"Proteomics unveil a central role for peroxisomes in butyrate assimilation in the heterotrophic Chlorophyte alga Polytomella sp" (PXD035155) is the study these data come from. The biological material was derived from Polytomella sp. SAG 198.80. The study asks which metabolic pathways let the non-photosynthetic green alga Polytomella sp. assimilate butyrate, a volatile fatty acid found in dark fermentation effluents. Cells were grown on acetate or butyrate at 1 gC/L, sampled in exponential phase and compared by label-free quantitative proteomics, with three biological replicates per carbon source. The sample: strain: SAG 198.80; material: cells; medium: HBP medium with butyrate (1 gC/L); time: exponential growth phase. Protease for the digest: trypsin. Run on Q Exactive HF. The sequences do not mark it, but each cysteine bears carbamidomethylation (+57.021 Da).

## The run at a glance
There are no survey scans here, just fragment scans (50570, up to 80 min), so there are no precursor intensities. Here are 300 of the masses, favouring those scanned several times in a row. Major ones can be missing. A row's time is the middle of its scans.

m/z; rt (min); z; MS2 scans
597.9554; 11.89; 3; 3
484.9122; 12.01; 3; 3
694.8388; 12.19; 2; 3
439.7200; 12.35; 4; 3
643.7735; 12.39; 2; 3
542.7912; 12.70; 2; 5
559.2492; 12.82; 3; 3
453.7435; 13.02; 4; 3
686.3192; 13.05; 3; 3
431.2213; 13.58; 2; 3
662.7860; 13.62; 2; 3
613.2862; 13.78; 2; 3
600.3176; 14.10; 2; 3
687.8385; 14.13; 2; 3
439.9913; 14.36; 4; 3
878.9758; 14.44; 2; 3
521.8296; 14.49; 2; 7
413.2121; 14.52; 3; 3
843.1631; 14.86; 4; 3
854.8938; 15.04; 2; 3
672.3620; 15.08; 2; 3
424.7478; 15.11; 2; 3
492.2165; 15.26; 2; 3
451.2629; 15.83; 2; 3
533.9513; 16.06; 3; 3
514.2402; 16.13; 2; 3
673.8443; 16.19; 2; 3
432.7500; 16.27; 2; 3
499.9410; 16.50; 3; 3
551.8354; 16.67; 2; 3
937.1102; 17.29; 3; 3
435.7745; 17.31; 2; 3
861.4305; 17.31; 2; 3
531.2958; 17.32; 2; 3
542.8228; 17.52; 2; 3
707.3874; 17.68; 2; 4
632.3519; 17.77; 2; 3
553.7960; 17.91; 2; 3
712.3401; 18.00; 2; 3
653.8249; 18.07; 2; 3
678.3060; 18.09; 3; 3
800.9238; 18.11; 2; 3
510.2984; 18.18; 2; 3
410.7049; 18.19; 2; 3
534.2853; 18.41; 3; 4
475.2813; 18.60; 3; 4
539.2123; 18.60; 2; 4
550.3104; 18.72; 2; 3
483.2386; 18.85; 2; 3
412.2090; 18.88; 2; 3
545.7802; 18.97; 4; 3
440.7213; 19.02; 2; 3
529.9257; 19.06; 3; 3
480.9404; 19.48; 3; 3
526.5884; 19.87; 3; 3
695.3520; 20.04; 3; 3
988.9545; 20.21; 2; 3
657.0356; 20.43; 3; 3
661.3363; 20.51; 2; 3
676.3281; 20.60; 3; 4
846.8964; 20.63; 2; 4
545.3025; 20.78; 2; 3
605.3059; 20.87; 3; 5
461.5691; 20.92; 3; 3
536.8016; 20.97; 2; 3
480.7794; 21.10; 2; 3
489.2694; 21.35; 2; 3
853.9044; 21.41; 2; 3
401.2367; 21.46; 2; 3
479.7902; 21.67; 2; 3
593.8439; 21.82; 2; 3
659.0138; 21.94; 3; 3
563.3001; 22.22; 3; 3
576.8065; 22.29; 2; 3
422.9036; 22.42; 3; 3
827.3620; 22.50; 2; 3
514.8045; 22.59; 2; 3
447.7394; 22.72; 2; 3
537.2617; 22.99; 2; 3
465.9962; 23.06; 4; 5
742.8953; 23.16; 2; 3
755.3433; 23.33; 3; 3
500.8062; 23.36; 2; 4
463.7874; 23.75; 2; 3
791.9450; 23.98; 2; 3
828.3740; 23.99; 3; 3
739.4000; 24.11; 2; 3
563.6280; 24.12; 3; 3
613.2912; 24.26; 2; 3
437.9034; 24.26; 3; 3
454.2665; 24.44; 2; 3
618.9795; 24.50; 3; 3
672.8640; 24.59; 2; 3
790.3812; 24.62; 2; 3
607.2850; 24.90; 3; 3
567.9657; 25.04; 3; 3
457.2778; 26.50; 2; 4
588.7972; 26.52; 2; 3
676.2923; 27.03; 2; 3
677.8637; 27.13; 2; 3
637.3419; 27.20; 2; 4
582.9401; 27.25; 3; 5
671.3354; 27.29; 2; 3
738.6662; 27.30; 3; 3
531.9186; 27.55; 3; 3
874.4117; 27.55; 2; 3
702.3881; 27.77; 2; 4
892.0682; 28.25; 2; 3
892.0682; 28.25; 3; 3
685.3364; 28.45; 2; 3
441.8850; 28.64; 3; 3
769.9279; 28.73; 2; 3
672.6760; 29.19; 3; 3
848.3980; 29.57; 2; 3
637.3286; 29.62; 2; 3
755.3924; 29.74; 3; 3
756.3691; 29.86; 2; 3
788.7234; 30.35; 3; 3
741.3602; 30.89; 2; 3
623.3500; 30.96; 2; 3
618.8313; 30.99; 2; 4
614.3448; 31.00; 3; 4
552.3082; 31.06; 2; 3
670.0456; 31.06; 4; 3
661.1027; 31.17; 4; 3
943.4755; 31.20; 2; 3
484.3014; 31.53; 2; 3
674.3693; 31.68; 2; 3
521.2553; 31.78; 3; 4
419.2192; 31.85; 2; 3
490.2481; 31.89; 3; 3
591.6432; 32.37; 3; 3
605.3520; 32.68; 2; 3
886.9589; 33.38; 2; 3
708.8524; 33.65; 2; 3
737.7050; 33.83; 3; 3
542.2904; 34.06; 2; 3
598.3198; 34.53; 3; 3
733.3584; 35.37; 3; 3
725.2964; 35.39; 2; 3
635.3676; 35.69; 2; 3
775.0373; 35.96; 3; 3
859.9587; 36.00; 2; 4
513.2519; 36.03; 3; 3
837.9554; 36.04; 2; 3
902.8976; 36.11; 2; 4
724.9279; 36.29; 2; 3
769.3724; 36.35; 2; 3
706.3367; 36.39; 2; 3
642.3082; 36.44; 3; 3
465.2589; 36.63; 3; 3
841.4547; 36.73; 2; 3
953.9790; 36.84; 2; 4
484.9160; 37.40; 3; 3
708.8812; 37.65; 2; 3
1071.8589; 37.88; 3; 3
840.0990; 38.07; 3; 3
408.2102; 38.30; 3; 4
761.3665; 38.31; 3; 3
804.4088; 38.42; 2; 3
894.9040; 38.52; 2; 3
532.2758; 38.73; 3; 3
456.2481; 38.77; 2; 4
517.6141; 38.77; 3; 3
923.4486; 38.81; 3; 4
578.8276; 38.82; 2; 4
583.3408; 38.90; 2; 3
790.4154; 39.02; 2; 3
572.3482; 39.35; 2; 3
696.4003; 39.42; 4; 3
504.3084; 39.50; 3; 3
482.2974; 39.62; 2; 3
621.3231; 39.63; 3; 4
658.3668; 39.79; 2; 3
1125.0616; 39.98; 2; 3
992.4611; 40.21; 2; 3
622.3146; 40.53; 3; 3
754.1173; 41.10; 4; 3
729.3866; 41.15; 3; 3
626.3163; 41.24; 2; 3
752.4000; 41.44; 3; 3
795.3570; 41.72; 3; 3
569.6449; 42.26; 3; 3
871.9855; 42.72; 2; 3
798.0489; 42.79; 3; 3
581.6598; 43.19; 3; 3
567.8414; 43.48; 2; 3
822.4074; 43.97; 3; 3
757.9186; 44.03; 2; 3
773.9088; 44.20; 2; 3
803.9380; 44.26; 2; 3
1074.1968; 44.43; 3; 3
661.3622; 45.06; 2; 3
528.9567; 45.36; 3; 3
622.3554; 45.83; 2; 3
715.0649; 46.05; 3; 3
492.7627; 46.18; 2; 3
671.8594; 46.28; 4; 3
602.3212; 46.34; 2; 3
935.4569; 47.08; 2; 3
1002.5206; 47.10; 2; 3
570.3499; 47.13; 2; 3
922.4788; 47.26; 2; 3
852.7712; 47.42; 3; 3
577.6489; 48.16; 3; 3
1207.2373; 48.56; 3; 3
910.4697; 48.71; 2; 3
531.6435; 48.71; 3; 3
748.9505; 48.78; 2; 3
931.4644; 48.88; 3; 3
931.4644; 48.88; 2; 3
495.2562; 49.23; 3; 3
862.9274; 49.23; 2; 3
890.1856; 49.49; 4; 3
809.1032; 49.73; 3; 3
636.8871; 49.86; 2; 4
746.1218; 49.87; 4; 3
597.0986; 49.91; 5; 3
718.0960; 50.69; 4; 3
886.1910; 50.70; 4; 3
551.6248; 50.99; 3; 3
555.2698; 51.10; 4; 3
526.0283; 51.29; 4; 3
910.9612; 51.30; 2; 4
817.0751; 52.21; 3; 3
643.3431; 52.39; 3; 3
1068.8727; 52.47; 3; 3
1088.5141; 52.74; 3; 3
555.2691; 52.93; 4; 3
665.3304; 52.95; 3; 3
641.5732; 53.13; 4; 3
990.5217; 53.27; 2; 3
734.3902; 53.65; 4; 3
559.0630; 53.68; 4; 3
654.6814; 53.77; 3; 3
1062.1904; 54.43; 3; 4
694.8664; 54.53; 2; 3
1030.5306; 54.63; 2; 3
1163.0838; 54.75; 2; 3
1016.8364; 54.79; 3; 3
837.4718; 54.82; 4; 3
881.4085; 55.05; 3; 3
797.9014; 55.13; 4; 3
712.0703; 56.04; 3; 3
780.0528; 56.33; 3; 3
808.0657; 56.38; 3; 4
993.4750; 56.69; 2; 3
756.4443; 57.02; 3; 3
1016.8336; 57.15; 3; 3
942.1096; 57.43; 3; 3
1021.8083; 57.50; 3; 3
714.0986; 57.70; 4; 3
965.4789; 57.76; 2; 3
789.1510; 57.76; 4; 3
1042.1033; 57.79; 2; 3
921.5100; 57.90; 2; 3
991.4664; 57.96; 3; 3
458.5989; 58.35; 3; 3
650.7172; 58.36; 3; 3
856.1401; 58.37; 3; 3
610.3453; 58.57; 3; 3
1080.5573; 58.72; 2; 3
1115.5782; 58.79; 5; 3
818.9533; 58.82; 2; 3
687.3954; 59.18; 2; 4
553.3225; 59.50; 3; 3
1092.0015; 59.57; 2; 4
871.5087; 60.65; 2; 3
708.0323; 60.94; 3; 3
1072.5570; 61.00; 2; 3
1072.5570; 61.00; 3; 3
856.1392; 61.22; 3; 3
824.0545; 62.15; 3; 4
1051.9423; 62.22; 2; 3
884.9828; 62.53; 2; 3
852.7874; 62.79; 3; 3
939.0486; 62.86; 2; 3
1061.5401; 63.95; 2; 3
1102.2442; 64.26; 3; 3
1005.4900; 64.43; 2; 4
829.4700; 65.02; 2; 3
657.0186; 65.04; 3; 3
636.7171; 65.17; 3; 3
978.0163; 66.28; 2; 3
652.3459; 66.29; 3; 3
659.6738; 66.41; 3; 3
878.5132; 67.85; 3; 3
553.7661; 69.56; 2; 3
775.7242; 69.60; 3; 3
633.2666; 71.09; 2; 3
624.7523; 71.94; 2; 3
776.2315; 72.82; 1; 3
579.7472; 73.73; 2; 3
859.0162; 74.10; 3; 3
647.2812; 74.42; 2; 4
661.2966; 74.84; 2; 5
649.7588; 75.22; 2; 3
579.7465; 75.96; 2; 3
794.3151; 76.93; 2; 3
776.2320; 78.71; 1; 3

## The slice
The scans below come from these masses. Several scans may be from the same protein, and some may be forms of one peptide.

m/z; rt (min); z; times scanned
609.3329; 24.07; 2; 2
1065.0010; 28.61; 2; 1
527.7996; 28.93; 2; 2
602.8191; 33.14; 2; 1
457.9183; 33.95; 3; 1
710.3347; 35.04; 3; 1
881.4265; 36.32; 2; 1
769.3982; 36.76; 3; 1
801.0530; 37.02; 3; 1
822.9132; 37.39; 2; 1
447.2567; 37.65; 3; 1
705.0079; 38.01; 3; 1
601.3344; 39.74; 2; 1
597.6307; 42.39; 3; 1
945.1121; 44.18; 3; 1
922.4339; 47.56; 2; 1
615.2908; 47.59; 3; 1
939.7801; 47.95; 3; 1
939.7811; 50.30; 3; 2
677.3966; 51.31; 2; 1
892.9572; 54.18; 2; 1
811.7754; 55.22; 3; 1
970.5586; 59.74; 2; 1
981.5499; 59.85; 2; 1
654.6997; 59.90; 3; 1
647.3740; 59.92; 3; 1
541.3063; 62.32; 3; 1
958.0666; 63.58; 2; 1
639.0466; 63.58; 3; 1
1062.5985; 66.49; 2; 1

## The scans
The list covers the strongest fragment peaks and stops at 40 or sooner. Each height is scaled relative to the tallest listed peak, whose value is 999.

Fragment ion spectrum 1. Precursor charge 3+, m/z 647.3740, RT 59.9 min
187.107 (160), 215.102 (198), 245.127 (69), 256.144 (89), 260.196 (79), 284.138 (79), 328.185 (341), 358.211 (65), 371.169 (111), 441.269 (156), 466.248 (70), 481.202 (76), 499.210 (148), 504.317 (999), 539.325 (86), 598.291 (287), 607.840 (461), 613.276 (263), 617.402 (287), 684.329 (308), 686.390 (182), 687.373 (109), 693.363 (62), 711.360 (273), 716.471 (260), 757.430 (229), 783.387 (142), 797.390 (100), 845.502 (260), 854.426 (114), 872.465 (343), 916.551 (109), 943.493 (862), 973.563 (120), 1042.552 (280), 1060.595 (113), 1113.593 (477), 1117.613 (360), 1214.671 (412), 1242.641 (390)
What each peak is:
* 504.317 = y4
* 607.840 = y12^2+
* 1214.671 = y12
* 1117.613 = y11
* 328.185 = b3
* 617.402 = y5
* 845.502 = y7
* 716.471 = y6
* 215.102 = b2
* 187.107 = a2
* 441.269 = b4
* 499.210 = int. PGSGAE
* 973.563 = y9
* 1060.595 = y10
* 916.551 = y8
* 260.196 = y2
* 245.127 = int. PF
* 358.211 = int. IPF
Assignment: DVLIITAPGSGAEVIPFLK
Reliability: confident
Protein: ADP,ATP carrier protein (PPAR00522_LOCUS7774, A0A7S0UWW6, Polytomella parva)

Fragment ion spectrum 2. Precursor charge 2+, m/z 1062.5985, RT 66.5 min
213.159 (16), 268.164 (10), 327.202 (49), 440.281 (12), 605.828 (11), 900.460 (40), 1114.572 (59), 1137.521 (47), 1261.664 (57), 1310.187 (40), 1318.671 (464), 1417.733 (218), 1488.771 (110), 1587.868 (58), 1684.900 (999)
What each peak is:
* 1684.900 = y16
* 1318.671 = y12
* 1417.733 = y13
* 1488.771 = y14
* 1114.572 = y10
* 1587.868 = y15
* 1261.664 = y11
* 327.202 = b3
* 900.460 = y8
* 213.159 = b2
* 440.281 = b4
* 268.164 = int. PVA
Assignment: VLNLPVAVGFTLYYSALAGR
Reliability: confident
Protein: ADP,ATP carrier protein (PPAR00522_LOCUS7774, A0A7S0UWW6, Polytomella parva)

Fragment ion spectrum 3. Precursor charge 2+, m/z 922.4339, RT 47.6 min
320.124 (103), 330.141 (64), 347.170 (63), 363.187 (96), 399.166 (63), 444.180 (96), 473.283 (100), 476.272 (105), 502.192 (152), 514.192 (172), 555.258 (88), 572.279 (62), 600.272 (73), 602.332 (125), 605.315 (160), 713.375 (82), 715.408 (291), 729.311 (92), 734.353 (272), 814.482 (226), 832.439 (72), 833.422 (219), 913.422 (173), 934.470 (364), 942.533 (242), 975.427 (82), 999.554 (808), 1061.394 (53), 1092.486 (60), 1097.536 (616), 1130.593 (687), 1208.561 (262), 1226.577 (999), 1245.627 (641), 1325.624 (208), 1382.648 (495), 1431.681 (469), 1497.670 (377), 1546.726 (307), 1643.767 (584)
What each peak is:
* 1226.577 = y10
* 1097.536 = y9
* 1382.648 = y12
* 1497.670 = y13
* 934.470 = y8
* 734.353 = y6
* 1208.561 = y10-H2O
* 833.422 = y7
* 1325.624 = y11
* 913.422 = p-H2O^2+
* 605.315 = y5
* 502.192 = b5-NH3
* 476.272 = y4
* 320.124 = int. FDG
* 444.180 = b4-H2O
* 363.187 = y3
* 729.311 = b7-H2O
* 600.272 = b6-H2O
* 330.141 = b3-NH3
* 347.170 = b3
* 1092.486 = b10-H2O
Assignment: QAFDGVEYTVEELTDK
Reliability: confident
Protein: aspartate-semialdehyde dehydrogenase (PPAR00522_LOCUS15410, A0A7S0V6D5, Polytomella parva)

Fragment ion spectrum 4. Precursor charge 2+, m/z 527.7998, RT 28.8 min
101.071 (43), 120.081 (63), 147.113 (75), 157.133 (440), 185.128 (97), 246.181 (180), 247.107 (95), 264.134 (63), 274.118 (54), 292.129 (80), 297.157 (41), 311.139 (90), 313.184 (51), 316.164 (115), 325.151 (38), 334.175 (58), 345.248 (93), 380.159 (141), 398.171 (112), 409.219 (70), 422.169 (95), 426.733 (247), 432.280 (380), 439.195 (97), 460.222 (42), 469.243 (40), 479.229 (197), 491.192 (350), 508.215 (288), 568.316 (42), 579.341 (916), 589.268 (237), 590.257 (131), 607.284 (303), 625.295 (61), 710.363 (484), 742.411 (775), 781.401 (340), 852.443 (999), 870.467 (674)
What each peak is:
* 579.341 = y5
* 742.411 = y6
* 870.467 = y7
* 157.133 = a2
* 432.280 = y4
* 426.733 = y7-H2O^2+
* 246.181 = y2
* 380.159 = int. YFS-H2O
* 316.164 = int. FSV-H2O
* 398.171 = int. YFS
* 439.195 = int. QYF
* 185.128 = b2
* 345.248 = y3
* 311.139 = int. YF
* 292.129 = int. QY
* 147.113 = y1
* 264.134 = int. QY-CO
* 120.081 = Imm-F
* 334.175 = int. FSV
* 313.184 = b3
* 101.071 = Imm-Q
Assignment: AIQYFSVVK
Reliability: confident
Protein: ADP,ATP carrier protein (PPAR00522_LOCUS7774, A0A7S0UWW6, Polytomella parva)

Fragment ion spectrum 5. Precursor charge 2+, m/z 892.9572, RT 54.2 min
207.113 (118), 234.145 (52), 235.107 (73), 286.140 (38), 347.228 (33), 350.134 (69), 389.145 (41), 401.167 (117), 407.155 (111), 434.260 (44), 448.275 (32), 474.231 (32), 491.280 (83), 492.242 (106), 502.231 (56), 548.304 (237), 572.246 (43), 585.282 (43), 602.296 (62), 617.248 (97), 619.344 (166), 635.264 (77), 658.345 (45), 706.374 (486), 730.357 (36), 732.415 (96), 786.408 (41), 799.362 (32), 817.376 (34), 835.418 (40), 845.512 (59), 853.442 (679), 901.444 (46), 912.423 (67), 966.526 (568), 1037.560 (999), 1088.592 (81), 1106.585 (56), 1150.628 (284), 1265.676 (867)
What each peak is:
* 1037.560 = y11
* 1265.676 = y13
* 853.442 = y9
* 966.526 = y10
* 706.374 = y8
* 1150.628 = y12
* 548.304 = y6
* 619.344 = y7
* 207.113 = a2
* 401.167 = int. DGID
* 407.155 = b4
* 617.248 = b6-H2O
* 491.280 = y5
* 635.264 = b6
* 235.107 = b2
* 350.134 = b3
* 502.231 = b5-H2O
* 234.145 = y2
* 434.260 = y4
* 389.145 = b4-H2O
* 835.418 = y9-H2O
* 286.140 = int. DGI
* 347.228 = y3
Assignment: SFDGIDIALFSAGGSISK
Reliability: confident
Protein: aspartate-semialdehyde dehydrogenase (PPAR00522_LOCUS15410, A0A7S0V6D5, Polytomella parva)

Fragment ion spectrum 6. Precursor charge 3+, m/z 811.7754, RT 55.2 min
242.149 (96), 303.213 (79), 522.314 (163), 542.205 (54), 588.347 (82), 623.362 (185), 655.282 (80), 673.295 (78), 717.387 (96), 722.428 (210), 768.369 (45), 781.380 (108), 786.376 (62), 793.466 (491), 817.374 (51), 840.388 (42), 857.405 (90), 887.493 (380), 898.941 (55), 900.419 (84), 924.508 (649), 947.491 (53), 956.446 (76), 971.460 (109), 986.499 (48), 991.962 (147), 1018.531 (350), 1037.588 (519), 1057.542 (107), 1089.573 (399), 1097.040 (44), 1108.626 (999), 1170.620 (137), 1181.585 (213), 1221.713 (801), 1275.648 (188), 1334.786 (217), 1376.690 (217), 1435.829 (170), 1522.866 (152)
What each peak is:
* 1108.626 = y10
* 1221.713 = y11
* 924.508 = y8
* 1037.588 = y9
* 793.466 = y7
* 1334.786 = y12
* 722.428 = y6
* 623.362 = y5
* 1435.829 = y13
* 522.314 = y4
* 1522.866 = y14
* 242.149 = b3
* 673.295 = int. PNCSTI
* 947.491 = y17^2+
Assignment: GAIIANPNCSTIIALMAVTPLHR
Reliability: confident
Protein: aspartate-semialdehyde dehydrogenase (PPAR00522_LOCUS15410, A0A7S0V6D5, Polytomella parva)

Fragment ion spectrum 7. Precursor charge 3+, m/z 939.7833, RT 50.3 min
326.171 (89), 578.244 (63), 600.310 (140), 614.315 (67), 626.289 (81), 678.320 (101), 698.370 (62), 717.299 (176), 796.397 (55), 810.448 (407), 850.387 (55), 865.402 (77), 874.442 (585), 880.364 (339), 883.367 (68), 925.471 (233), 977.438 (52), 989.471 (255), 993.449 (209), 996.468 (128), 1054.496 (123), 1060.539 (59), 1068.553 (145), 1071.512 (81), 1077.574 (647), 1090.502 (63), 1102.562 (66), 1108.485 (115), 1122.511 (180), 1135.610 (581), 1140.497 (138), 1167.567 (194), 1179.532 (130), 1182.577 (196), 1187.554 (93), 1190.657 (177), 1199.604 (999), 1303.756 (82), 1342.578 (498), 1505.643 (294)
What each peak is:
* 1199.604 = y11
* 874.442 = y8
* 1135.610 = y11-CH4SO
* 1342.578 = b11
* 810.448 = y8-CH4SO
* 1505.643 = b12
* 989.471 = y9
* 925.471 = y9-CH4SO
* 993.449 = b8-H2O
* 1182.577 = y11-NH3
* 1122.511 = b9-H2O
* 600.310 = y11^2+
* 1140.497 = b9
* 678.320 = y6
* 326.171 = int. PLD
* 626.289 = b5
* 883.367 = b7
* 1102.562 = y10
Assignment: YSLFDPCKEMAYIPLDPVM[Oxidation]QAQGK
Reliability: fairly confident
Protein: ADP,ATP carrier protein (PPAR00522_LOCUS7774, A0A7S0UWW6, Polytomella parva)

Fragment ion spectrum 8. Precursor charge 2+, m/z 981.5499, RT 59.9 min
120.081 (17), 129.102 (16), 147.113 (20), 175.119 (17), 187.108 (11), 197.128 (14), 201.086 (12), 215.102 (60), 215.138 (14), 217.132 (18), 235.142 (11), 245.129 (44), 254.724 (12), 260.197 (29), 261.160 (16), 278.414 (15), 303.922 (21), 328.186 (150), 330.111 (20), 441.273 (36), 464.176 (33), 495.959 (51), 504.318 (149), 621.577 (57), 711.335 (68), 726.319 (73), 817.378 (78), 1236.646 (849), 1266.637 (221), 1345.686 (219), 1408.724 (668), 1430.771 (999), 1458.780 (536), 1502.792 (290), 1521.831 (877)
Relative to scan 1, this peptide measures about 21.99 Da heavier. Recurring here: that scan's b2, b3, b4, y2 and y4. Shifted by that mass: that scan's y12 to 1236.646.
What each peak is:
* 1521.831 = y15
* 1236.646 = y12
* 1458.780 = b15
* 1345.686 = b14
* 328.186 = b3
* 504.318 = y4
* 215.102 = b2
* 245.129 = int. PF
* 441.273 = b4
* 260.197 = y2
* 147.113 = y1
* 217.132 = int. PF-CO
* 120.081 = Imm-F
* 129.102 = y1-H2O
* 261.160 = int. FL
* 197.128 = int. IT-H2O
* 215.138 = int. IT
* 187.108 = a2
Assignment: DVLIITAPGSGAEVIPFLK, carrying a sodium ion in place of a proton (+21.982 Da) at an undetermined site
Reliability: fairly confident
Protein: ADP,ATP carrier protein (PPAR00522_LOCUS7774, A0A7S0UWW6, Polytomella parva)

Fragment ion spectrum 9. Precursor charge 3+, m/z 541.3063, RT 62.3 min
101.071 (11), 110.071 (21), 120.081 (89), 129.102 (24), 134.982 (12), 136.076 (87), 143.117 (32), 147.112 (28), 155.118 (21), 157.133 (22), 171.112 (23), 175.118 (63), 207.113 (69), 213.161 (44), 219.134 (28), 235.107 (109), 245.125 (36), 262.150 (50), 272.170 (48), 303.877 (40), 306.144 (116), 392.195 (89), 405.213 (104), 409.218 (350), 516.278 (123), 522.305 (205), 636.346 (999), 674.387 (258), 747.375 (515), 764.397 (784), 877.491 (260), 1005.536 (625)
What each peak is:
* 636.346 = y5
* 764.397 = y6
* 1005.536 = y9
* 747.375 = y6-NH3
* 409.218 = y3
* 877.491 = y7
* 674.387 = b7
* 522.305 = y4
* 306.144 = b3
* 235.107 = b2
* 405.213 = b4
* 392.195 = y3-NH3
* 120.081 = Imm-F
* 136.076 = Imm-Y
* 207.113 = a2
* 175.118 = y1
* 262.150 = y2
* 213.161 = int. VL
* 245.125 = y2-NH3
* 143.117 = int. AV-CO
* 171.112 = int. AV
* 101.071 = Imm-Q
Assignment: YAAVLVGALQNIFSR
Reliability: confident
Protein: ADP,ATP carrier protein (PPAR00522_LOCUS7774, A0A7S0UWW6, Polytomella parva)

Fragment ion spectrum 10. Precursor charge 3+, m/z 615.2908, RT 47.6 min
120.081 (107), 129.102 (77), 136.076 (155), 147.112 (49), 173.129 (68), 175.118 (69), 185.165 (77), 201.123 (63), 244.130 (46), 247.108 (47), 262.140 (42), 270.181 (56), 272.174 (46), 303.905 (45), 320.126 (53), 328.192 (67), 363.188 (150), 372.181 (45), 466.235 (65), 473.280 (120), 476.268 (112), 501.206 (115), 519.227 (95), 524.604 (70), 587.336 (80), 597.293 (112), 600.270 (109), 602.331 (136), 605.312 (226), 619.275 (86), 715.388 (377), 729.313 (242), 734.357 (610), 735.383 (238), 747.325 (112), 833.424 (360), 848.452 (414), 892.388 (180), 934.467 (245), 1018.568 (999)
The same neutral mass as scan 3, at another charge and at about the same time. Recurring here: that scan's y3, y4, y5, y6, y7 and y8.
What each peak is:
* 734.357 = y6
* 833.424 = y7
* 934.467 = y8
* 729.313 = b7-H2O
* 605.312 = y5
* 892.388 = b8-H2O
* 136.076 = Imm-Y
* 363.188 = y3
* 501.206 = b5-H2O
* 747.325 = b7
* 476.268 = y4
* 600.270 = b6-H2O
* 120.081 = Imm-F
* 519.227 = b5
* 129.102 = y1-H2O
* 173.129 = int. TV-CO
* 201.123 = int. TV
* 320.126 = int. FDG
* 147.112 = y1
* 244.130 = y2-H2O
* 262.140 = y2
Assignment: QAFDGVEYTVEELTDK
Reliability: confident
Protein: aspartate-semialdehyde dehydrogenase (PPAR00522_LOCUS15410, A0A7S0V6D5, Polytomella parva)

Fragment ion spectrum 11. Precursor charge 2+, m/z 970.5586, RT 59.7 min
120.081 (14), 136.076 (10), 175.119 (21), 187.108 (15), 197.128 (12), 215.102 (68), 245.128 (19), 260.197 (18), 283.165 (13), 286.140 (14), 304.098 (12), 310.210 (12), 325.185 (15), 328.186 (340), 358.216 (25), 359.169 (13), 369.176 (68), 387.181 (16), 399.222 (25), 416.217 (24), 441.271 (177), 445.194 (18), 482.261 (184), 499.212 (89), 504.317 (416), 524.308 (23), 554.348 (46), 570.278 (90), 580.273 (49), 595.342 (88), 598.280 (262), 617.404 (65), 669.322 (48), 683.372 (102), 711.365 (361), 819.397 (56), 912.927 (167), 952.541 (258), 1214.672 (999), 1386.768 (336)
The same neutral mass as scan 1, at another charge and at about the same time. The peaks in common include scan 1's b2, b3, b4, y2, y4, y5 and y12.
What each peak is:
* 1214.672 = y12
* 504.317 = y4
* 328.186 = b3
* 1386.768 = y14
* 441.271 = b4
* 499.212 = int. PGSGAE
* 215.102 = b2
* 617.404 = y5
* 554.348 = b5
* 245.128 = int. PF
* 260.197 = y2
* 187.108 = a2
* 120.081 = Imm-F
* 310.210 = int. VIP
Assignment: DVLIITAPGSGAEVIPFLK
Reliability: fairly confident
Protein: ADP,ATP carrier protein (PPAR00522_LOCUS7774, A0A7S0UWW6, Polytomella parva)

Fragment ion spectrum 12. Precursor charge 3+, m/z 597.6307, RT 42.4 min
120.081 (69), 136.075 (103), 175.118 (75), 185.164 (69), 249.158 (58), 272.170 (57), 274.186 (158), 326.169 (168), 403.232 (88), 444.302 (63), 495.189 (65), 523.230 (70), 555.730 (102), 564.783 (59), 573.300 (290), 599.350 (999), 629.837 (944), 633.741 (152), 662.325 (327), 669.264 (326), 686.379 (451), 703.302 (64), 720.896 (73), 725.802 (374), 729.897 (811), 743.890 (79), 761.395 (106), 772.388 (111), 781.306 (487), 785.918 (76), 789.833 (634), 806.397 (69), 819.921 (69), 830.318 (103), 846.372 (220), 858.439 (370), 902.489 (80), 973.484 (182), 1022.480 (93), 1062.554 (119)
What each peak is:
* 858.439 = y8
* 662.325 = y6
* 973.484 = y9
* 761.395 = y7
* 136.075 = Imm-Y
* 403.232 = y4
* 495.189 = b4
Assignment: EMAYIPLDPVMQAQGK
Reliability: fairly confident
Protein: ADP,ATP carrier protein (PPAR00522_LOCUS7774, A0A7S0UWW6, Polytomella parva)

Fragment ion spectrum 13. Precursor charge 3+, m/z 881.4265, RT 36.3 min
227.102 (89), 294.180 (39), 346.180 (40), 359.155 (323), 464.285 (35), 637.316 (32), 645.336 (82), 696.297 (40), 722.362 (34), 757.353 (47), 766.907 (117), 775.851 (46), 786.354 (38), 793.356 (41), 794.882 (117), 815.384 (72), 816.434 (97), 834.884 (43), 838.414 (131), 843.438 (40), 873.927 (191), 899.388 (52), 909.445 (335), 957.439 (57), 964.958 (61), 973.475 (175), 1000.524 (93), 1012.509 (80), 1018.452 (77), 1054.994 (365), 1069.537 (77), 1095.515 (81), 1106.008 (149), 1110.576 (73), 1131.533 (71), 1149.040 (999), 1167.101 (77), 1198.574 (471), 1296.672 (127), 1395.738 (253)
What each peak is:
* 1149.040 = y22^2+
* 1198.574 = y23^2+
* 1054.994 = y20^2+
* 909.445 = y18^2+
* 873.927 = y17^2+
* 973.475 = y19^2+
* 838.414 = y16^2+
* 794.882 = y15^2+
* 964.958 = y19-NH3^2+
* 346.180 = b3
* 722.362 = y13-NH3^2+
Assignment: M[Oxidation]VVSTYQAASGAGAAAMEELRQQTR
Reliability: fairly confident
Protein: aspartate-semialdehyde dehydrogenase (PPAR00522_LOCUS15410, A0A7S0V6D5, Polytomella parva)

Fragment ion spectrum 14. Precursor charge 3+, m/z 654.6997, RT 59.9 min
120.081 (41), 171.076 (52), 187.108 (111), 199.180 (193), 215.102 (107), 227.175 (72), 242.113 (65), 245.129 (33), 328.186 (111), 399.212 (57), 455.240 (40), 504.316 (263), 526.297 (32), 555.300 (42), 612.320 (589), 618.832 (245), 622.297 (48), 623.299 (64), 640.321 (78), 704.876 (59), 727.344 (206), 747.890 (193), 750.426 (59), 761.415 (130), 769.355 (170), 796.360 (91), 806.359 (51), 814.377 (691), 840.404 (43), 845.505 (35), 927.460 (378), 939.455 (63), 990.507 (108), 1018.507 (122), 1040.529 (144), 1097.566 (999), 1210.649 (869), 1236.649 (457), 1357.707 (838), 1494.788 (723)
What each peak is:
* 1236.649 = y12
* 504.316 = y4
* 618.832 = y12^2+
* 761.415 = y15^2+
* 187.108 = a2
* 328.186 = b3
* 215.102 = b2
* 704.876 = y14^2+
* 120.081 = Imm-F
Assignment: DVLIITAPGSGAEVIPFLK with a sodium ion in place of a proton (+21.982 Da); the site is not settled
Reliability: tentative
Protein: ADP,ATP carrier protein (PPAR00522_LOCUS7774, A0A7S0UWW6, Polytomella parva), if the peptide is right

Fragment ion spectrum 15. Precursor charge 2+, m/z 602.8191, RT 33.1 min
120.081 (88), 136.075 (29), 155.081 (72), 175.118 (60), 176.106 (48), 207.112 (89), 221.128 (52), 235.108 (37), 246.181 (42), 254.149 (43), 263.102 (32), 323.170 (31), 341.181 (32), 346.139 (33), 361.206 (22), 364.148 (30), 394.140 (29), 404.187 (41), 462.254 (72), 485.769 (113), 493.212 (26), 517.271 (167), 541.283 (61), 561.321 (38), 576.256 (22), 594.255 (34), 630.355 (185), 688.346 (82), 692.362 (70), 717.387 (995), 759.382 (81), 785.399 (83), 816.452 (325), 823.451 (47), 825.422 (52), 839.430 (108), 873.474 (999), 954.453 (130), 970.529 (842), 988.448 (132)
What each peak is:
* 873.474 = y8
* 717.387 = y6
* 970.529 = y9
* 816.452 = y7
* 630.355 = y5
* 517.271 = y4
* 485.769 = y9^2+
* 207.112 = a2
* 120.081 = Imm-F
* 155.081 = int. PG
* 175.118 = y1
* 254.149 = int. PGV
* 404.187 = y3
* 235.108 = b2
* 341.181 = int. PGVS
Assignment: SFPGVSIINDR
Reliability: confident
Protein: aspartate-semialdehyde dehydrogenase (PPAR00522_LOCUS15410, A0A7S0V6D5, Polytomella parva)
Likely co-fragmented peptide: FTDFMVTDVK (2+, m/z 601.79): y2 246.181, y3 361.206, b3 364.148, y4 462.254, y5 561.321, y6 692.362, y7 839.430, y8 954.453

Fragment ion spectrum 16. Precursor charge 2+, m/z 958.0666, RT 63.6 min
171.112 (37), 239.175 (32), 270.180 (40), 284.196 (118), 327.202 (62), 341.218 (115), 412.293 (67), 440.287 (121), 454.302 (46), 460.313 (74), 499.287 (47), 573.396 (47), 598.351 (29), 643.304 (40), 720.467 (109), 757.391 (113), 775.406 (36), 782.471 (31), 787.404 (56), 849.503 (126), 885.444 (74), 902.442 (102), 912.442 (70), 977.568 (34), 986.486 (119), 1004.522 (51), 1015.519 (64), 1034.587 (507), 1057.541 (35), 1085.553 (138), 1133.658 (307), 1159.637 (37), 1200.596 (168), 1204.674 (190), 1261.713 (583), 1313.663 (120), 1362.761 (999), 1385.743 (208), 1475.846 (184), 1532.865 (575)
What each peak is:
* 1362.761 = y13
* 1261.713 = y12
* 1532.865 = y15
* 1034.587 = y9
* 1133.658 = y10
* 1475.846 = y14
* 849.503 = y7
* 440.287 = b5
* 284.196 = b3
* 341.218 = int. AIVG
* 720.467 = y6
* 460.313 = y4
* 412.293 = a5
* 573.396 = y5
* 270.180 = int. IVG
* 171.112 = b2
* 977.568 = y8
* 782.471 = b9
Assignment: VAIVGITGAVGQEFLTVLK
Reliability: confident
Protein: aspartate-semialdehyde dehydrogenase (PPAR00522_LOCUS15410, A0A7S0V6D5, Polytomella parva)

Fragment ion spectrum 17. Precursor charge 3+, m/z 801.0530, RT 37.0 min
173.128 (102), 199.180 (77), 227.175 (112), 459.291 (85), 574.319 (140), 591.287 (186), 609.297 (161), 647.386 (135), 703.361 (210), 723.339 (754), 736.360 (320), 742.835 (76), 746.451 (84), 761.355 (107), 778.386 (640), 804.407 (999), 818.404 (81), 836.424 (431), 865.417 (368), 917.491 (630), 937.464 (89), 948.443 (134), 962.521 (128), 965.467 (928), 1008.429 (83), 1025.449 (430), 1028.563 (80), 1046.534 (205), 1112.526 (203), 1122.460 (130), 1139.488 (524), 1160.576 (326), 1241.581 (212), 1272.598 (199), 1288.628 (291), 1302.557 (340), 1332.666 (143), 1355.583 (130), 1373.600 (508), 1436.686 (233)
What each peak is:
* 804.407 = y7
* 965.467 = b9
* 723.339 = b7
* 917.491 = y8
* 836.424 = b8
* 1160.576 = y10
* 1436.686 = y12
* 1241.581 = b11
* 703.361 = y6
* 1046.534 = y9
* 1112.526 = b10
* 1272.598 = y11-NH3
* 591.287 = b6-H2O
* 609.297 = b6
* 574.319 = y5
* 948.443 = b9-NH3
* 459.291 = y4
* 742.835 = b13^2+
Assignment: AHAESINLEFENEITEDQALK
Reliability: confident
Protein: aspartate-semialdehyde dehydrogenase (PPAR00522_LOCUS15410, A0A7S0V6D5, Polytomella parva)
Likely co-fragmented peptide: LLAYNCSPSFNWK (2+, m/z 800.38): b2 227.175, y6 778.386, y7 865.417, y8 1025.449, y9 1139.488, y10 1302.557

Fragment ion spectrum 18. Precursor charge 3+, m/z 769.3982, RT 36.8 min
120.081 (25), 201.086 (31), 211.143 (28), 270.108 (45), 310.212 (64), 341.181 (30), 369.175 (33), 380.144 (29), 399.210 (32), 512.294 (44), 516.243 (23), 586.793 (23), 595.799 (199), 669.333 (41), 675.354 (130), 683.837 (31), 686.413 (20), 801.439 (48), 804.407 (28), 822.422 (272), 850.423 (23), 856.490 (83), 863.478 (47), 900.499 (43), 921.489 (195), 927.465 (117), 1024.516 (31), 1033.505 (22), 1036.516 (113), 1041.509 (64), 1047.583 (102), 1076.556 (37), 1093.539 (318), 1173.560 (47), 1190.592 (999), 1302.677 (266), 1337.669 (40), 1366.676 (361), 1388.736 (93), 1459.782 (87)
What each peak is:
* 1366.676 = y12
* 1302.677 = y12-CH4SO
* 927.465 = y8
* 1041.509 = y9
* 863.478 = y8-CH4SO
* 683.837 = y12^2+
Assignment: MTEGVPLVIPEVNPQAM[Oxidation]SHIK
Reliability: tentative
Protein: aspartate-semialdehyde dehydrogenase (PPAR00522_LOCUS15410, A0A7S0V6D5, Polytomella parva), if the peptide is right
Likely co-fragmented peptide: EAFPGDVFYLHSR (2+, m/z 769.37): b2 201.086, y3 399.210, y4 512.294, y5 675.354, y6 822.422, y7 921.489, y8 1036.516, y9 1093.539, y10 1190.592, y11 1337.669

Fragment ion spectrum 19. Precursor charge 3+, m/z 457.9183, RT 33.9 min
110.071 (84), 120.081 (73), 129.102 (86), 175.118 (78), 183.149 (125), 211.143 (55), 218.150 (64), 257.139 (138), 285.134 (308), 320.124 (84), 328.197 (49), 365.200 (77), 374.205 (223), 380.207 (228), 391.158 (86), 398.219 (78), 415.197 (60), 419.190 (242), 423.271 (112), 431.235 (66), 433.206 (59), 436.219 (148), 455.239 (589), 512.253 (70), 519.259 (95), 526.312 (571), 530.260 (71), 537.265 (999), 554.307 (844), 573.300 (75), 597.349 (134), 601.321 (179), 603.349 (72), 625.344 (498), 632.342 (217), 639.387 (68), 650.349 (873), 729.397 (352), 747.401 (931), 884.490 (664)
What each peak is:
* 537.265 = y4
* 747.401 = y6
* 650.349 = y5
* 554.307 = b5
* 455.239 = b4
* 526.312 = a5
* 625.344 = b6
* 729.397 = y6-H2O
* 285.134 = b2
* 419.190 = y3-NH3
* 380.207 = b3-H2O
* 374.205 = y6^2+
* 632.342 = y5-H2O
* 436.219 = y3
* 257.139 = a2
* 597.349 = a6
* 183.149 = int. PL-CO
* 519.259 = y4-H2O
* 391.158 = int. TW[Dioxidation]A
* 129.102 = y1-H2O
* 320.124 = int. TW[Dioxidation]
* 110.071 = Imm-H
* 398.219 = b3
* 365.200 = y6-H2O^2+
* 120.081 = Imm-F
* 530.260 = int. PLTW[Dioxidation]
* 218.150 = y2
* 415.197 = int. LTW[Dioxidation]-H2O
* 433.206 = int. LTW[Dioxidation]
* 211.143 = int. PL
Assignment: HFLGVAPLTW[Dioxidation]AK
Reliability: fairly confident
Protein: ADP,ATP carrier protein (PPAR00522_LOCUS7774, A0A7S0UWW6, Polytomella parva)

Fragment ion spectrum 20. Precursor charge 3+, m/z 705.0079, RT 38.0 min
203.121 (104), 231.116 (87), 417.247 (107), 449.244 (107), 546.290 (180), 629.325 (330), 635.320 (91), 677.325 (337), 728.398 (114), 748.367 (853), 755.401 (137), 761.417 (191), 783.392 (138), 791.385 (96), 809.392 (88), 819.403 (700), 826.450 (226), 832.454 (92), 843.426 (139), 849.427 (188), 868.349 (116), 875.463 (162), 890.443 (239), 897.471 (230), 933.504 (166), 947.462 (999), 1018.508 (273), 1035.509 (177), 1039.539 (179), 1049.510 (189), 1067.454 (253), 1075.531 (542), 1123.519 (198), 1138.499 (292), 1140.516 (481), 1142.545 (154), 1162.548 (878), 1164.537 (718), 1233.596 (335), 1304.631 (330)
What each peak is:
* 947.462 = y9
* 1162.548 = y12
* 748.367 = y6
* 819.403 = y7
* 1075.531 = y11
* 677.325 = y5
* 1233.596 = y13
* 1304.631 = y14
* 1018.508 = y10
* 890.443 = y8
* 546.290 = y4
* 417.247 = y3
* 203.121 = a2
* 791.385 = b7-H2O
* 809.392 = b7
* 231.116 = b2
Assignment: MVVSTYQAASGAGAAAMEELR
Reliability: confident
Protein: aspartate-semialdehyde dehydrogenase (PPAR00522_LOCUS15410, A0A7S0V6D5, Polytomella parva)

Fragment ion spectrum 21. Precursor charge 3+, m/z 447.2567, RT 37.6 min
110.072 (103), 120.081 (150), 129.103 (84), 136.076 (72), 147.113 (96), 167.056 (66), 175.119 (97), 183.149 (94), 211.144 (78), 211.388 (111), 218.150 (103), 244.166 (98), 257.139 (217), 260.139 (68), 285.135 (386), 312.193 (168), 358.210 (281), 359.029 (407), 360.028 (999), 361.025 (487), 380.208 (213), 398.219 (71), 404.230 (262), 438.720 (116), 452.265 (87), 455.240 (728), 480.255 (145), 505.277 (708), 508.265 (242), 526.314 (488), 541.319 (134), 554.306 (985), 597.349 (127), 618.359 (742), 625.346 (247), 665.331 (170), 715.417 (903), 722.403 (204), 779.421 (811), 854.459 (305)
Compared with scan 19, this peptide measures about 31.98 Da lighter. Shared peaks include that scan's b2, b3, b4, b5, b6 and y2. Shifted by that mass, divided by the ion's charge: scan 19's y3 to 404.230, y4 to 505.277, y5 to 618.359, y6 to 715.417, y6^2+ to 358.210.
What each peak is:
* 554.306 = b5
* 715.417 = y6
* 618.359 = y5
* 455.240 = b4
* 505.277 = y4
* 526.314 = a5
* 285.135 = b2
* 358.210 = y6^2+
* 404.230 = y3
* 625.346 = b6
* 257.139 = a2
* 380.208 = b3-H2O
* 722.403 = b7
* 312.193 = int. PLT
* 120.081 = Imm-F
* 597.349 = a6
* 218.150 = y2
* 110.072 = Imm-H
* 147.113 = y1
* 183.149 = int. PL-CO
* 129.103 = y1-H2O
* 211.144 = int. PL
* 398.219 = b3
Assignment: HFLGVAPLTWAK
Reliability: confident
Protein: ADP,ATP carrier protein (PPAR00522_LOCUS7774, A0A7S0UWW6, Polytomella parva)

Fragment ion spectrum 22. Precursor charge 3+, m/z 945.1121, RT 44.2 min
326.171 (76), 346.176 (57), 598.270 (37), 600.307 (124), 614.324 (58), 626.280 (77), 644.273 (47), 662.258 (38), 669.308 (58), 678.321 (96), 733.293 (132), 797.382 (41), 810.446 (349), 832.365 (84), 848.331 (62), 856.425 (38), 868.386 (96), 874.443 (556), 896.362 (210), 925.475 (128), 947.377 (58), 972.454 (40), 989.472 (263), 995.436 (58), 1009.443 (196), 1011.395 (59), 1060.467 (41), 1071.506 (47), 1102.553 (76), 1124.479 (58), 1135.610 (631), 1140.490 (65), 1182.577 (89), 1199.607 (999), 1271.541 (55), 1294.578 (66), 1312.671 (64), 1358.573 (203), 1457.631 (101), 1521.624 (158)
Relative to scan 7, the neutral mass is about 15.99 Da heavier. Shared peaks include that scan's b5, b9, y6, y8, y9, y10, y11 and y11^2+. Shifted by that mass: scan 7's b11 to 1358.573, b12 to 1521.624.
What each peak is:
* 1199.607 = y11
* 1135.610 = y11-CH4SO
* 874.443 = y8
* 810.446 = y8-CH4SO
* 989.472 = y9
* 1358.573 = b11
* 1521.624 = b12
* 925.475 = y9-CH4SO
* 600.307 = y11^2+
* 1457.631 = b12-CH4SO
* 678.321 = y6
* 1182.577 = y11-NH3
* 626.280 = b5
* 1102.553 = y10
* 326.171 = int. PLD
* 1294.578 = b11-CH4SO
* 1140.490 = b9
* 614.324 = y6-CH4SO
* 346.176 = b3-H2O
* 644.273 = b10^2+
* 662.258 = int. PCKEM[Oxidation]
Assignment: YSLFDPCKEM[Oxidation]AYIPLDPVM[Oxidation]QAQGK
Reliability: fairly confident
Protein: ADP,ATP carrier protein (PPAR00522_LOCUS7774, A0A7S0UWW6, Polytomella parva)

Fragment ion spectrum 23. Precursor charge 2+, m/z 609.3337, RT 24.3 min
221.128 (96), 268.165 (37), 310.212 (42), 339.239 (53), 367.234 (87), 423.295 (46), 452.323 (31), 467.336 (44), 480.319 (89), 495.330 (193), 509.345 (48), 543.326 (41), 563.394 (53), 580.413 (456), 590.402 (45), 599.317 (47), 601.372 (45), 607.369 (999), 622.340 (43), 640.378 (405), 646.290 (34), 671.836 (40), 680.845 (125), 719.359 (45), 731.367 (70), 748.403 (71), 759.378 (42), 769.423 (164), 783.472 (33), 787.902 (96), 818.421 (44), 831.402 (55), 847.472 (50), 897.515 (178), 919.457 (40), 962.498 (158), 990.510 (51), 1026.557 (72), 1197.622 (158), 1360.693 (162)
What each peak is:
* 962.498 = y9
* 748.403 = y7
* 731.367 = y7-NH3
* 847.472 = y8
* 601.372 = y6
* 783.472 = y8-CH4SO
Assignment: AAIDVM[Oxidation]GNLIGK
Reliability: fairly confident
Protein: ADP,ATP carrier protein (PPAR00522_LOCUS7774, A0A7S0UWW6, Polytomella parva)

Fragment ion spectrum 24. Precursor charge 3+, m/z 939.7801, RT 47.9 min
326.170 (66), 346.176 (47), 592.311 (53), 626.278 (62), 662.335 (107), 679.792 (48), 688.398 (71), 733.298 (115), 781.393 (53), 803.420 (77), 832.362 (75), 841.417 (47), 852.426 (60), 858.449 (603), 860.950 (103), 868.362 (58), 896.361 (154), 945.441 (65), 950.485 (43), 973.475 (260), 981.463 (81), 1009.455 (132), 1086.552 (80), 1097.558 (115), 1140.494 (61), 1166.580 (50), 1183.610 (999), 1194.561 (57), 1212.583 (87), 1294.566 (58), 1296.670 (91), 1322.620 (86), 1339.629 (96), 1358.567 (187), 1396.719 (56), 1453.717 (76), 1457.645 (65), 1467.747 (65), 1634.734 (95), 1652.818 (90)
Relative to scan 22, this peptide measures about 16.00 Da lighter. Shared peaks include scan 22's b5, b9 and b11. Moved by the same mass: that scan's y6 to 662.335, y8 to 858.449, y9 to 973.475, y10 to 1086.552, y11 to 1183.610.
What each peak is:
* 1183.610 = y11
* 858.449 = y8
* 973.475 = y9
* 1358.567 = b11
* 733.298 = int. PCKEM[Oxidation]A
* 662.335 = y6
* 1634.734 = b13
* 1086.552 = y10
* 326.170 = int. PLD
* 1457.645 = b12-CH4SO
* 626.278 = b5
* 1140.494 = b9
* 1294.566 = b11-CH4SO
* 592.311 = y11^2+
* 1166.580 = y11-NH3
* 679.792 = b11^2+
* 841.417 = y8-NH3
* 346.176 = b3-H2O
Assignment: YSLFDPCKEM[Oxidation]AYIPLDPVMQAQGK
Reliability: fairly confident
Protein: ADP,ATP carrier protein (PPAR00522_LOCUS7774, A0A7S0UWW6, Polytomella parva)

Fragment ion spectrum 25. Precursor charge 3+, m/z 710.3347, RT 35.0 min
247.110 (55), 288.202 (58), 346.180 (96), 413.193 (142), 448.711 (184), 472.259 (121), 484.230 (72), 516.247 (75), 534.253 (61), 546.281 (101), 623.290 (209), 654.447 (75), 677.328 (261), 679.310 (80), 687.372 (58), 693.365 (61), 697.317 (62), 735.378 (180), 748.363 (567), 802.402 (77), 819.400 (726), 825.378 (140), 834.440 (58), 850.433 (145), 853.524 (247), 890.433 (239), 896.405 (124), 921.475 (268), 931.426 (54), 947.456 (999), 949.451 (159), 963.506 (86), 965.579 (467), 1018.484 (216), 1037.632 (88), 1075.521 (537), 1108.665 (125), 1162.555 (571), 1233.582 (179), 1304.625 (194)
Compared with scan 20, the neutral mass is about 15.98 Da heavier. Shared peaks include scan 20's y6, y7, y8, y9, y11, y12, y13 and y14. Shifted by that mass: scan 20's b7 to 825.378.
What each peak is:
* 947.456 = y9
* 819.400 = y7
* 1162.555 = y12
* 748.363 = y6
* 1075.521 = y11
* 677.328 = y5
* 890.433 = y8
* 1018.484 = y10
* 1304.625 = y14
* 1233.582 = y13
* 949.451 = b9-H2O
* 825.378 = b7
* 896.405 = b8
* 546.281 = y4
* 346.180 = b3
* 679.310 = b6-H2O
* 516.247 = b5-H2O
* 697.317 = b6
* 534.253 = b5
* 288.202 = y2
* 247.110 = b2
Assignment: M[Oxidation]VVSTYQAASGAGAAAMEELR
Reliability: confident
Protein: aspartate-semialdehyde dehydrogenase (PPAR00522_LOCUS15410, A0A7S0V6D5, Polytomella parva)

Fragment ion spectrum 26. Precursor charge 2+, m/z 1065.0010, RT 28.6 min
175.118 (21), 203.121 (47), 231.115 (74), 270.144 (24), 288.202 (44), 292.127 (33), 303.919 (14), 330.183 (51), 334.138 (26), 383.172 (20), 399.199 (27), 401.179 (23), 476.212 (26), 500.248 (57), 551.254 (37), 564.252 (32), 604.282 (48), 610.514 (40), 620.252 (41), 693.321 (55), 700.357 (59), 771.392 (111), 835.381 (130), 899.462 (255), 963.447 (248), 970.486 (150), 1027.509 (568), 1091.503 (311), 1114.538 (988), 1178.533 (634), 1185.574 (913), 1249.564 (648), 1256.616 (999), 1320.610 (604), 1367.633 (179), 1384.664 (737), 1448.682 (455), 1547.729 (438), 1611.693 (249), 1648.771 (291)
Against scan 20, this peptide measures about 15.99 Da heavier. Shared peaks include scan 20's b2. Shifted by that mass: scan 20's y5 to 693.321, y9 to 963.447, y11 to 1091.503, y12 to 1178.533, y13 to 1249.564.
What each peak is:
* 1256.616 = y14-CH4SO
* 1114.538 = y12-CH4SO
* 1185.574 = y13-CH4SO
* 1249.564 = y13
* 1178.533 = y12
* 1320.610 = y14
* 1027.509 = y11-CH4SO
* 1448.682 = y15
* 1547.729 = y16-CH4SO
* 1091.503 = y11
* 963.447 = y9
* 970.486 = y10-CH4SO
* 771.392 = y7-CH4SO
* 231.115 = b2
* 700.357 = y6-CH4SO
* 500.248 = b5-H2O
* 693.321 = y5
* 330.183 = b3
* 203.121 = a2
* 288.202 = y2
* 399.199 = b4-H2O
* 175.118 = y1
Assignment: MVVSTYQAASGAGAAAM[Oxidation]EELR
Reliability: confident
Protein: aspartate-semialdehyde dehydrogenase (PPAR00522_LOCUS15410, A0A7S0V6D5, Polytomella parva)

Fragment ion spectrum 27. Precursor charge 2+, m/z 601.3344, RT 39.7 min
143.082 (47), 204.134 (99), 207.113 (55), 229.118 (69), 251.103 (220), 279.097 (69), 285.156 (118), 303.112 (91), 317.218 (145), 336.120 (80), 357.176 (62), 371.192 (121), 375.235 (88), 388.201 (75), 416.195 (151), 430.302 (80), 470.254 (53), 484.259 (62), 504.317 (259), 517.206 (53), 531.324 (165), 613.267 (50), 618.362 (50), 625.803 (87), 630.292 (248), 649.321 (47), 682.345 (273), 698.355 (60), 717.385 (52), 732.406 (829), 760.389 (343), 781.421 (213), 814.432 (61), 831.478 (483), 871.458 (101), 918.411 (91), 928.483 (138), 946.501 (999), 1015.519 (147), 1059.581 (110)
Compared with scan 23, the neutral mass is about 16.00 Da lighter. Shifted by that mass: that scan's y7 to 732.406, y8 to 831.478, y9 to 946.501.
What each peak is:
* 946.501 = y9
* 732.406 = y7
* 831.478 = y8
* 416.195 = int. MGNL
* 317.218 = y3
* 928.483 = y9-H2O
* 371.192 = b4
* 285.156 = int. GNL
* 1059.581 = y10
* 204.134 = y2
* 303.112 = int. MGN
* 430.302 = y4
* 229.118 = int. ID
* 143.082 = b2
Assignment: AAIDVMGNLIGK
Reliability: confident
Protein: ADP,ATP carrier protein (PPAR00522_LOCUS7774, A0A7S0UWW6, Polytomella parva)
Likely co-fragmented peptide: GESFYNPFLK (2+, m/z 601.30): y4 504.317, y5 618.362, y6 781.421, y8 1015.519

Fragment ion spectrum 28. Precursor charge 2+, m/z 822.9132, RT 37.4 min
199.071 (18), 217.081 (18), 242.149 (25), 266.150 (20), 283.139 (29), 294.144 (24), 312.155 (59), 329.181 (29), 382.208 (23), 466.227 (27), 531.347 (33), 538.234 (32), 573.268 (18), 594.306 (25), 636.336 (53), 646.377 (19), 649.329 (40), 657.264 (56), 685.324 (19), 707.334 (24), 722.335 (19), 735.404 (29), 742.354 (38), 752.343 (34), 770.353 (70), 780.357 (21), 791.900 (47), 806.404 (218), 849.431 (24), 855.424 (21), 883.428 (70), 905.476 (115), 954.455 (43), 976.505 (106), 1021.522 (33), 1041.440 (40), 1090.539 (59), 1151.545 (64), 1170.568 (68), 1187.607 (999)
What each peak is:
* 1187.607 = y11
* 806.404 = y7
* 905.476 = y8
* 976.505 = y9
* 1170.568 = y11-NH3
* 312.155 = b3-H2O
* 1090.539 = y10
* 657.264 = int. PNAVCD
* 649.329 = y12-H2O^2+
* 531.347 = y5
* 329.181 = int. SLQ
* 283.139 = int. PNA
* 594.306 = y11^2+
* 242.149 = int. LQ
* 382.208 = int. PNAV
* 646.377 = y6
* 722.335 = b7-H2O
* 199.071 = b2-H2O
* 217.081 = b2
Assignment: ESLQPNAVCDLLASK
Reliability: confident
Protein: ADP,ATP carrier protein (PPAR00522_LOCUS7774, A0A7S0UWW6, Polytomella parva)

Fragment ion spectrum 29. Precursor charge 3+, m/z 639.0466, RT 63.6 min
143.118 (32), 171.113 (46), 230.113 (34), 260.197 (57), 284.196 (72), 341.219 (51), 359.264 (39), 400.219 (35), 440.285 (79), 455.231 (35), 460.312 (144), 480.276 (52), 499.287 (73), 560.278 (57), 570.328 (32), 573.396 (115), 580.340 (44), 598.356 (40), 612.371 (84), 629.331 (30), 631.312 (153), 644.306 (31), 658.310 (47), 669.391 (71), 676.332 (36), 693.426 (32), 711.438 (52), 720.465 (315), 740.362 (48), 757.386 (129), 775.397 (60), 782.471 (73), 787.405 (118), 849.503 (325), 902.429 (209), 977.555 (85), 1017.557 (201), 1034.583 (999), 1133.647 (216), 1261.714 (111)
Same neutral mass as scan 16, at another charge and at about the same time. Recurring here: that scan's y4, y5, y6, y7, y8, y9, y10 and y12.
What each peak is:
* 1034.583 = y9
* 849.503 = y7
* 720.465 = y6
* 1133.647 = y10
* 1017.557 = y9-NH3
* 460.312 = y4
* 573.396 = y5
* 1261.714 = y12
* 977.555 = y8
* 440.285 = b5
* 782.471 = b9
* 284.196 = b3
* 260.197 = y2
* 480.276 = y8-H2O^2+
* 711.438 = b8
* 341.219 = int. AIVG
* 171.113 = b2
* 359.264 = y3
* 230.113 = int. TGA
* 143.118 = a2
* 693.426 = b8-H2O
Assignment: VAIVGITGAVGQEFLTVLK
Reliability: confident
Protein: aspartate-semialdehyde dehydrogenase (PPAR00522_LOCUS15410, A0A7S0V6D5, Polytomella parva)
Likely co-fragmented peptide: LSFSGLLNAIDGVAAQEGR (3+, m/z 640.01): y5 560.278, y6 631.312, y8 787.405, y9 902.429

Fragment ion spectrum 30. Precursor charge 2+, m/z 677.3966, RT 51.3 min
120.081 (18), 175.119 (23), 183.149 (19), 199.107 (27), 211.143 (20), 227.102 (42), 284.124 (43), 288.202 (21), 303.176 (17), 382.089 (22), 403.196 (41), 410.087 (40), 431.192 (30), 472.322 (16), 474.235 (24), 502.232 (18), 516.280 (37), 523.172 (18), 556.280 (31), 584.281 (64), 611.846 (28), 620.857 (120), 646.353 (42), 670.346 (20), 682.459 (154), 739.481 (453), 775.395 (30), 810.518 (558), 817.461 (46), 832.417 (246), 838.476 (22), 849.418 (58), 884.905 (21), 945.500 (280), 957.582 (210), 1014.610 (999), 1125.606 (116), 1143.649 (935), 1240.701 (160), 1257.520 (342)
What each peak is:
* 1014.610 = y10
* 1143.649 = y11
* 810.518 = y8
* 739.481 = y7
* 957.582 = y9
* 1240.701 = y12
* 682.459 = y6
* 620.857 = y12^2+
* 284.124 = int. PEG
* 227.102 = int. PE
* 431.192 = int. PEGF
* 611.846 = y12-H2O^2+
* 199.107 = int. PE-CO
* 175.119 = y1
* 288.202 = y2
* 211.143 = b2
* 183.149 = a2
* 120.081 = Imm-F
* 502.232 = int. PEGFA
* 472.322 = y4
Assignment: LPEGFAGPIALLR
Reliability: confident
Protein: ADP,ATP carrier protein (PPAR00522_LOCUS7774, A0A7S0UWW6, Polytomella parva)

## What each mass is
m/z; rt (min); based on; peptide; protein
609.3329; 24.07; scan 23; AAIDVM[Oxidation]GNLIGK; ADP,ATP carrier protein (A0A7S0UWW6)
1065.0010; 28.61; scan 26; MVVSTYQAASGAGAAAM[Oxidation]EELR; aspartate-semialdehyde dehydrogenase (A0A7S0V6D5)
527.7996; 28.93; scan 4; AIQYFSVVK; ADP,ATP carrier protein (A0A7S0UWW6)
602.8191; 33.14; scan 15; SFPGVSIINDR; aspartate-semialdehyde dehydrogenase (A0A7S0V6D5)
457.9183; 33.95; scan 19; HFLGVAPLTW[Dioxidation]AK; ADP,ATP carrier protein (A0A7S0UWW6)
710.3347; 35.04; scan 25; M[Oxidation]VVSTYQAASGAGAAAMEELR; aspartate-semialdehyde dehydrogenase (A0A7S0V6D5)
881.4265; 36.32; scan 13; M[Oxidation]VVSTYQAASGAGAAAMEELRQQTR; aspartate-semialdehyde dehydrogenase (A0A7S0V6D5)
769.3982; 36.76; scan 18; MTEGVPLVIPEVNPQAM[Oxidation]SHIK (uncertain); aspartate-semialdehyde dehydrogenase (A0A7S0V6D5), if the peptide is right
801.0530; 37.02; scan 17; AHAESINLEFENEITEDQALK; aspartate-semialdehyde dehydrogenase (A0A7S0V6D5)
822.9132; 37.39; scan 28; ESLQPNAVCDLLASK; ADP,ATP carrier protein (A0A7S0UWW6)
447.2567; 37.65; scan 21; HFLGVAPLTWAK; ADP,ATP carrier protein (A0A7S0UWW6)
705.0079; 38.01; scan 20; MVVSTYQAASGAGAAAMEELR; aspartate-semialdehyde dehydrogenase (A0A7S0V6D5)
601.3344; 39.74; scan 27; AAIDVMGNLIGK; ADP,ATP carrier protein (A0A7S0UWW6)
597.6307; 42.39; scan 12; EMAYIPLDPVMQAQGK; ADP,ATP carrier protein (A0A7S0UWW6)
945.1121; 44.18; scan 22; YSLFDPCKEM[Oxidation]AYIPLDPVM[Oxidation]QAQGK; ADP,ATP carrier protein (A0A7S0UWW6)
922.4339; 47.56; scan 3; QAFDGVEYTVEELTDK; aspartate-semialdehyde dehydrogenase (A0A7S0V6D5)
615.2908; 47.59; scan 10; QAFDGVEYTVEELTDK; aspartate-semialdehyde dehydrogenase (A0A7S0V6D5)
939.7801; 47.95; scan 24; YSLFDPCKEM[Oxidation]AYIPLDPVMQAQGK; ADP,ATP carrier protein (A0A7S0UWW6)
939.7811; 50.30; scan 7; YSLFDPCKEMAYIPLDPVM[Oxidation]QAQGK; ADP,ATP carrier protein (A0A7S0UWW6)
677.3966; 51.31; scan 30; LPEGFAGPIALLR; ADP,ATP carrier protein (A0A7S0UWW6)
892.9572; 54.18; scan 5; SFDGIDIALFSAGGSISK; aspartate-semialdehyde dehydrogenase (A0A7S0V6D5)
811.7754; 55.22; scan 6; GAIIANPNCSTIIALMAVTPLHR; aspartate-semialdehyde dehydrogenase (A0A7S0V6D5)
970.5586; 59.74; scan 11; DVLIITAPGSGAEVIPFLK; ADP,ATP carrier protein (A0A7S0UWW6)
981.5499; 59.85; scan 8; DVLIITAPGSGAEVIPFLK with a sodium ion in place of a proton (+21.982 Da) (unlocalised); ADP,ATP carrier protein (A0A7S0UWW6)
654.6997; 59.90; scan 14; DVLIITAPGSGAEVIPFLK plus a sodium ion in place of a proton (+21.982 Da), site not determined (only a guess); ADP,ATP carrier protein (A0A7S0UWW6), if the peptide is right
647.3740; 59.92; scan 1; DVLIITAPGSGAEVIPFLK; ADP,ATP carrier protein (A0A7S0UWW6)
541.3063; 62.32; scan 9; YAAVLVGALQNIFSR; ADP,ATP carrier protein (A0A7S0UWW6)
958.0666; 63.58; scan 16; VAIVGITGAVGQEFLTVLK; aspartate-semialdehyde dehydrogenase (A0A7S0V6D5)
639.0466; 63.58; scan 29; VAIVGITGAVGQEFLTVLK; aspartate-semialdehyde dehydrogenase (A0A7S0V6D5)
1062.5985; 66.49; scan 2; VLNLPVAVGFTLYYSALAGR; ADP,ATP carrier protein (A0A7S0UWW6)

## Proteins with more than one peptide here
- Scans 1, 2, 4, 7, 8, 9, 11, 12, 19, 21, 22, 23, 24, 27, 28 and 30: 10 peptides of ADP,ATP carrier protein (PPAR00522_LOCUS7774, A0A7S0UWW6, Polytomella parva). These scans cover residues 84-95, 118-156, 186-213, 270-278, 464-478 and 482-517 of its 593 residues. Scan 14 may belong here too.
- Scans 3, 5, 6, 10, 13, 15, 16, 17, 20, 25, 26 and 29: 8 peptides of aspartate-semialdehyde dehydrogenase (PPAR00522_LOCUS15410, A0A7S0V6D5, Polytomella parva). These scans cover residues 35-53, 75-108, 156-178, 185-209, 277-297 and 301-311 of its 370 residues. Scan 18 may belong here too.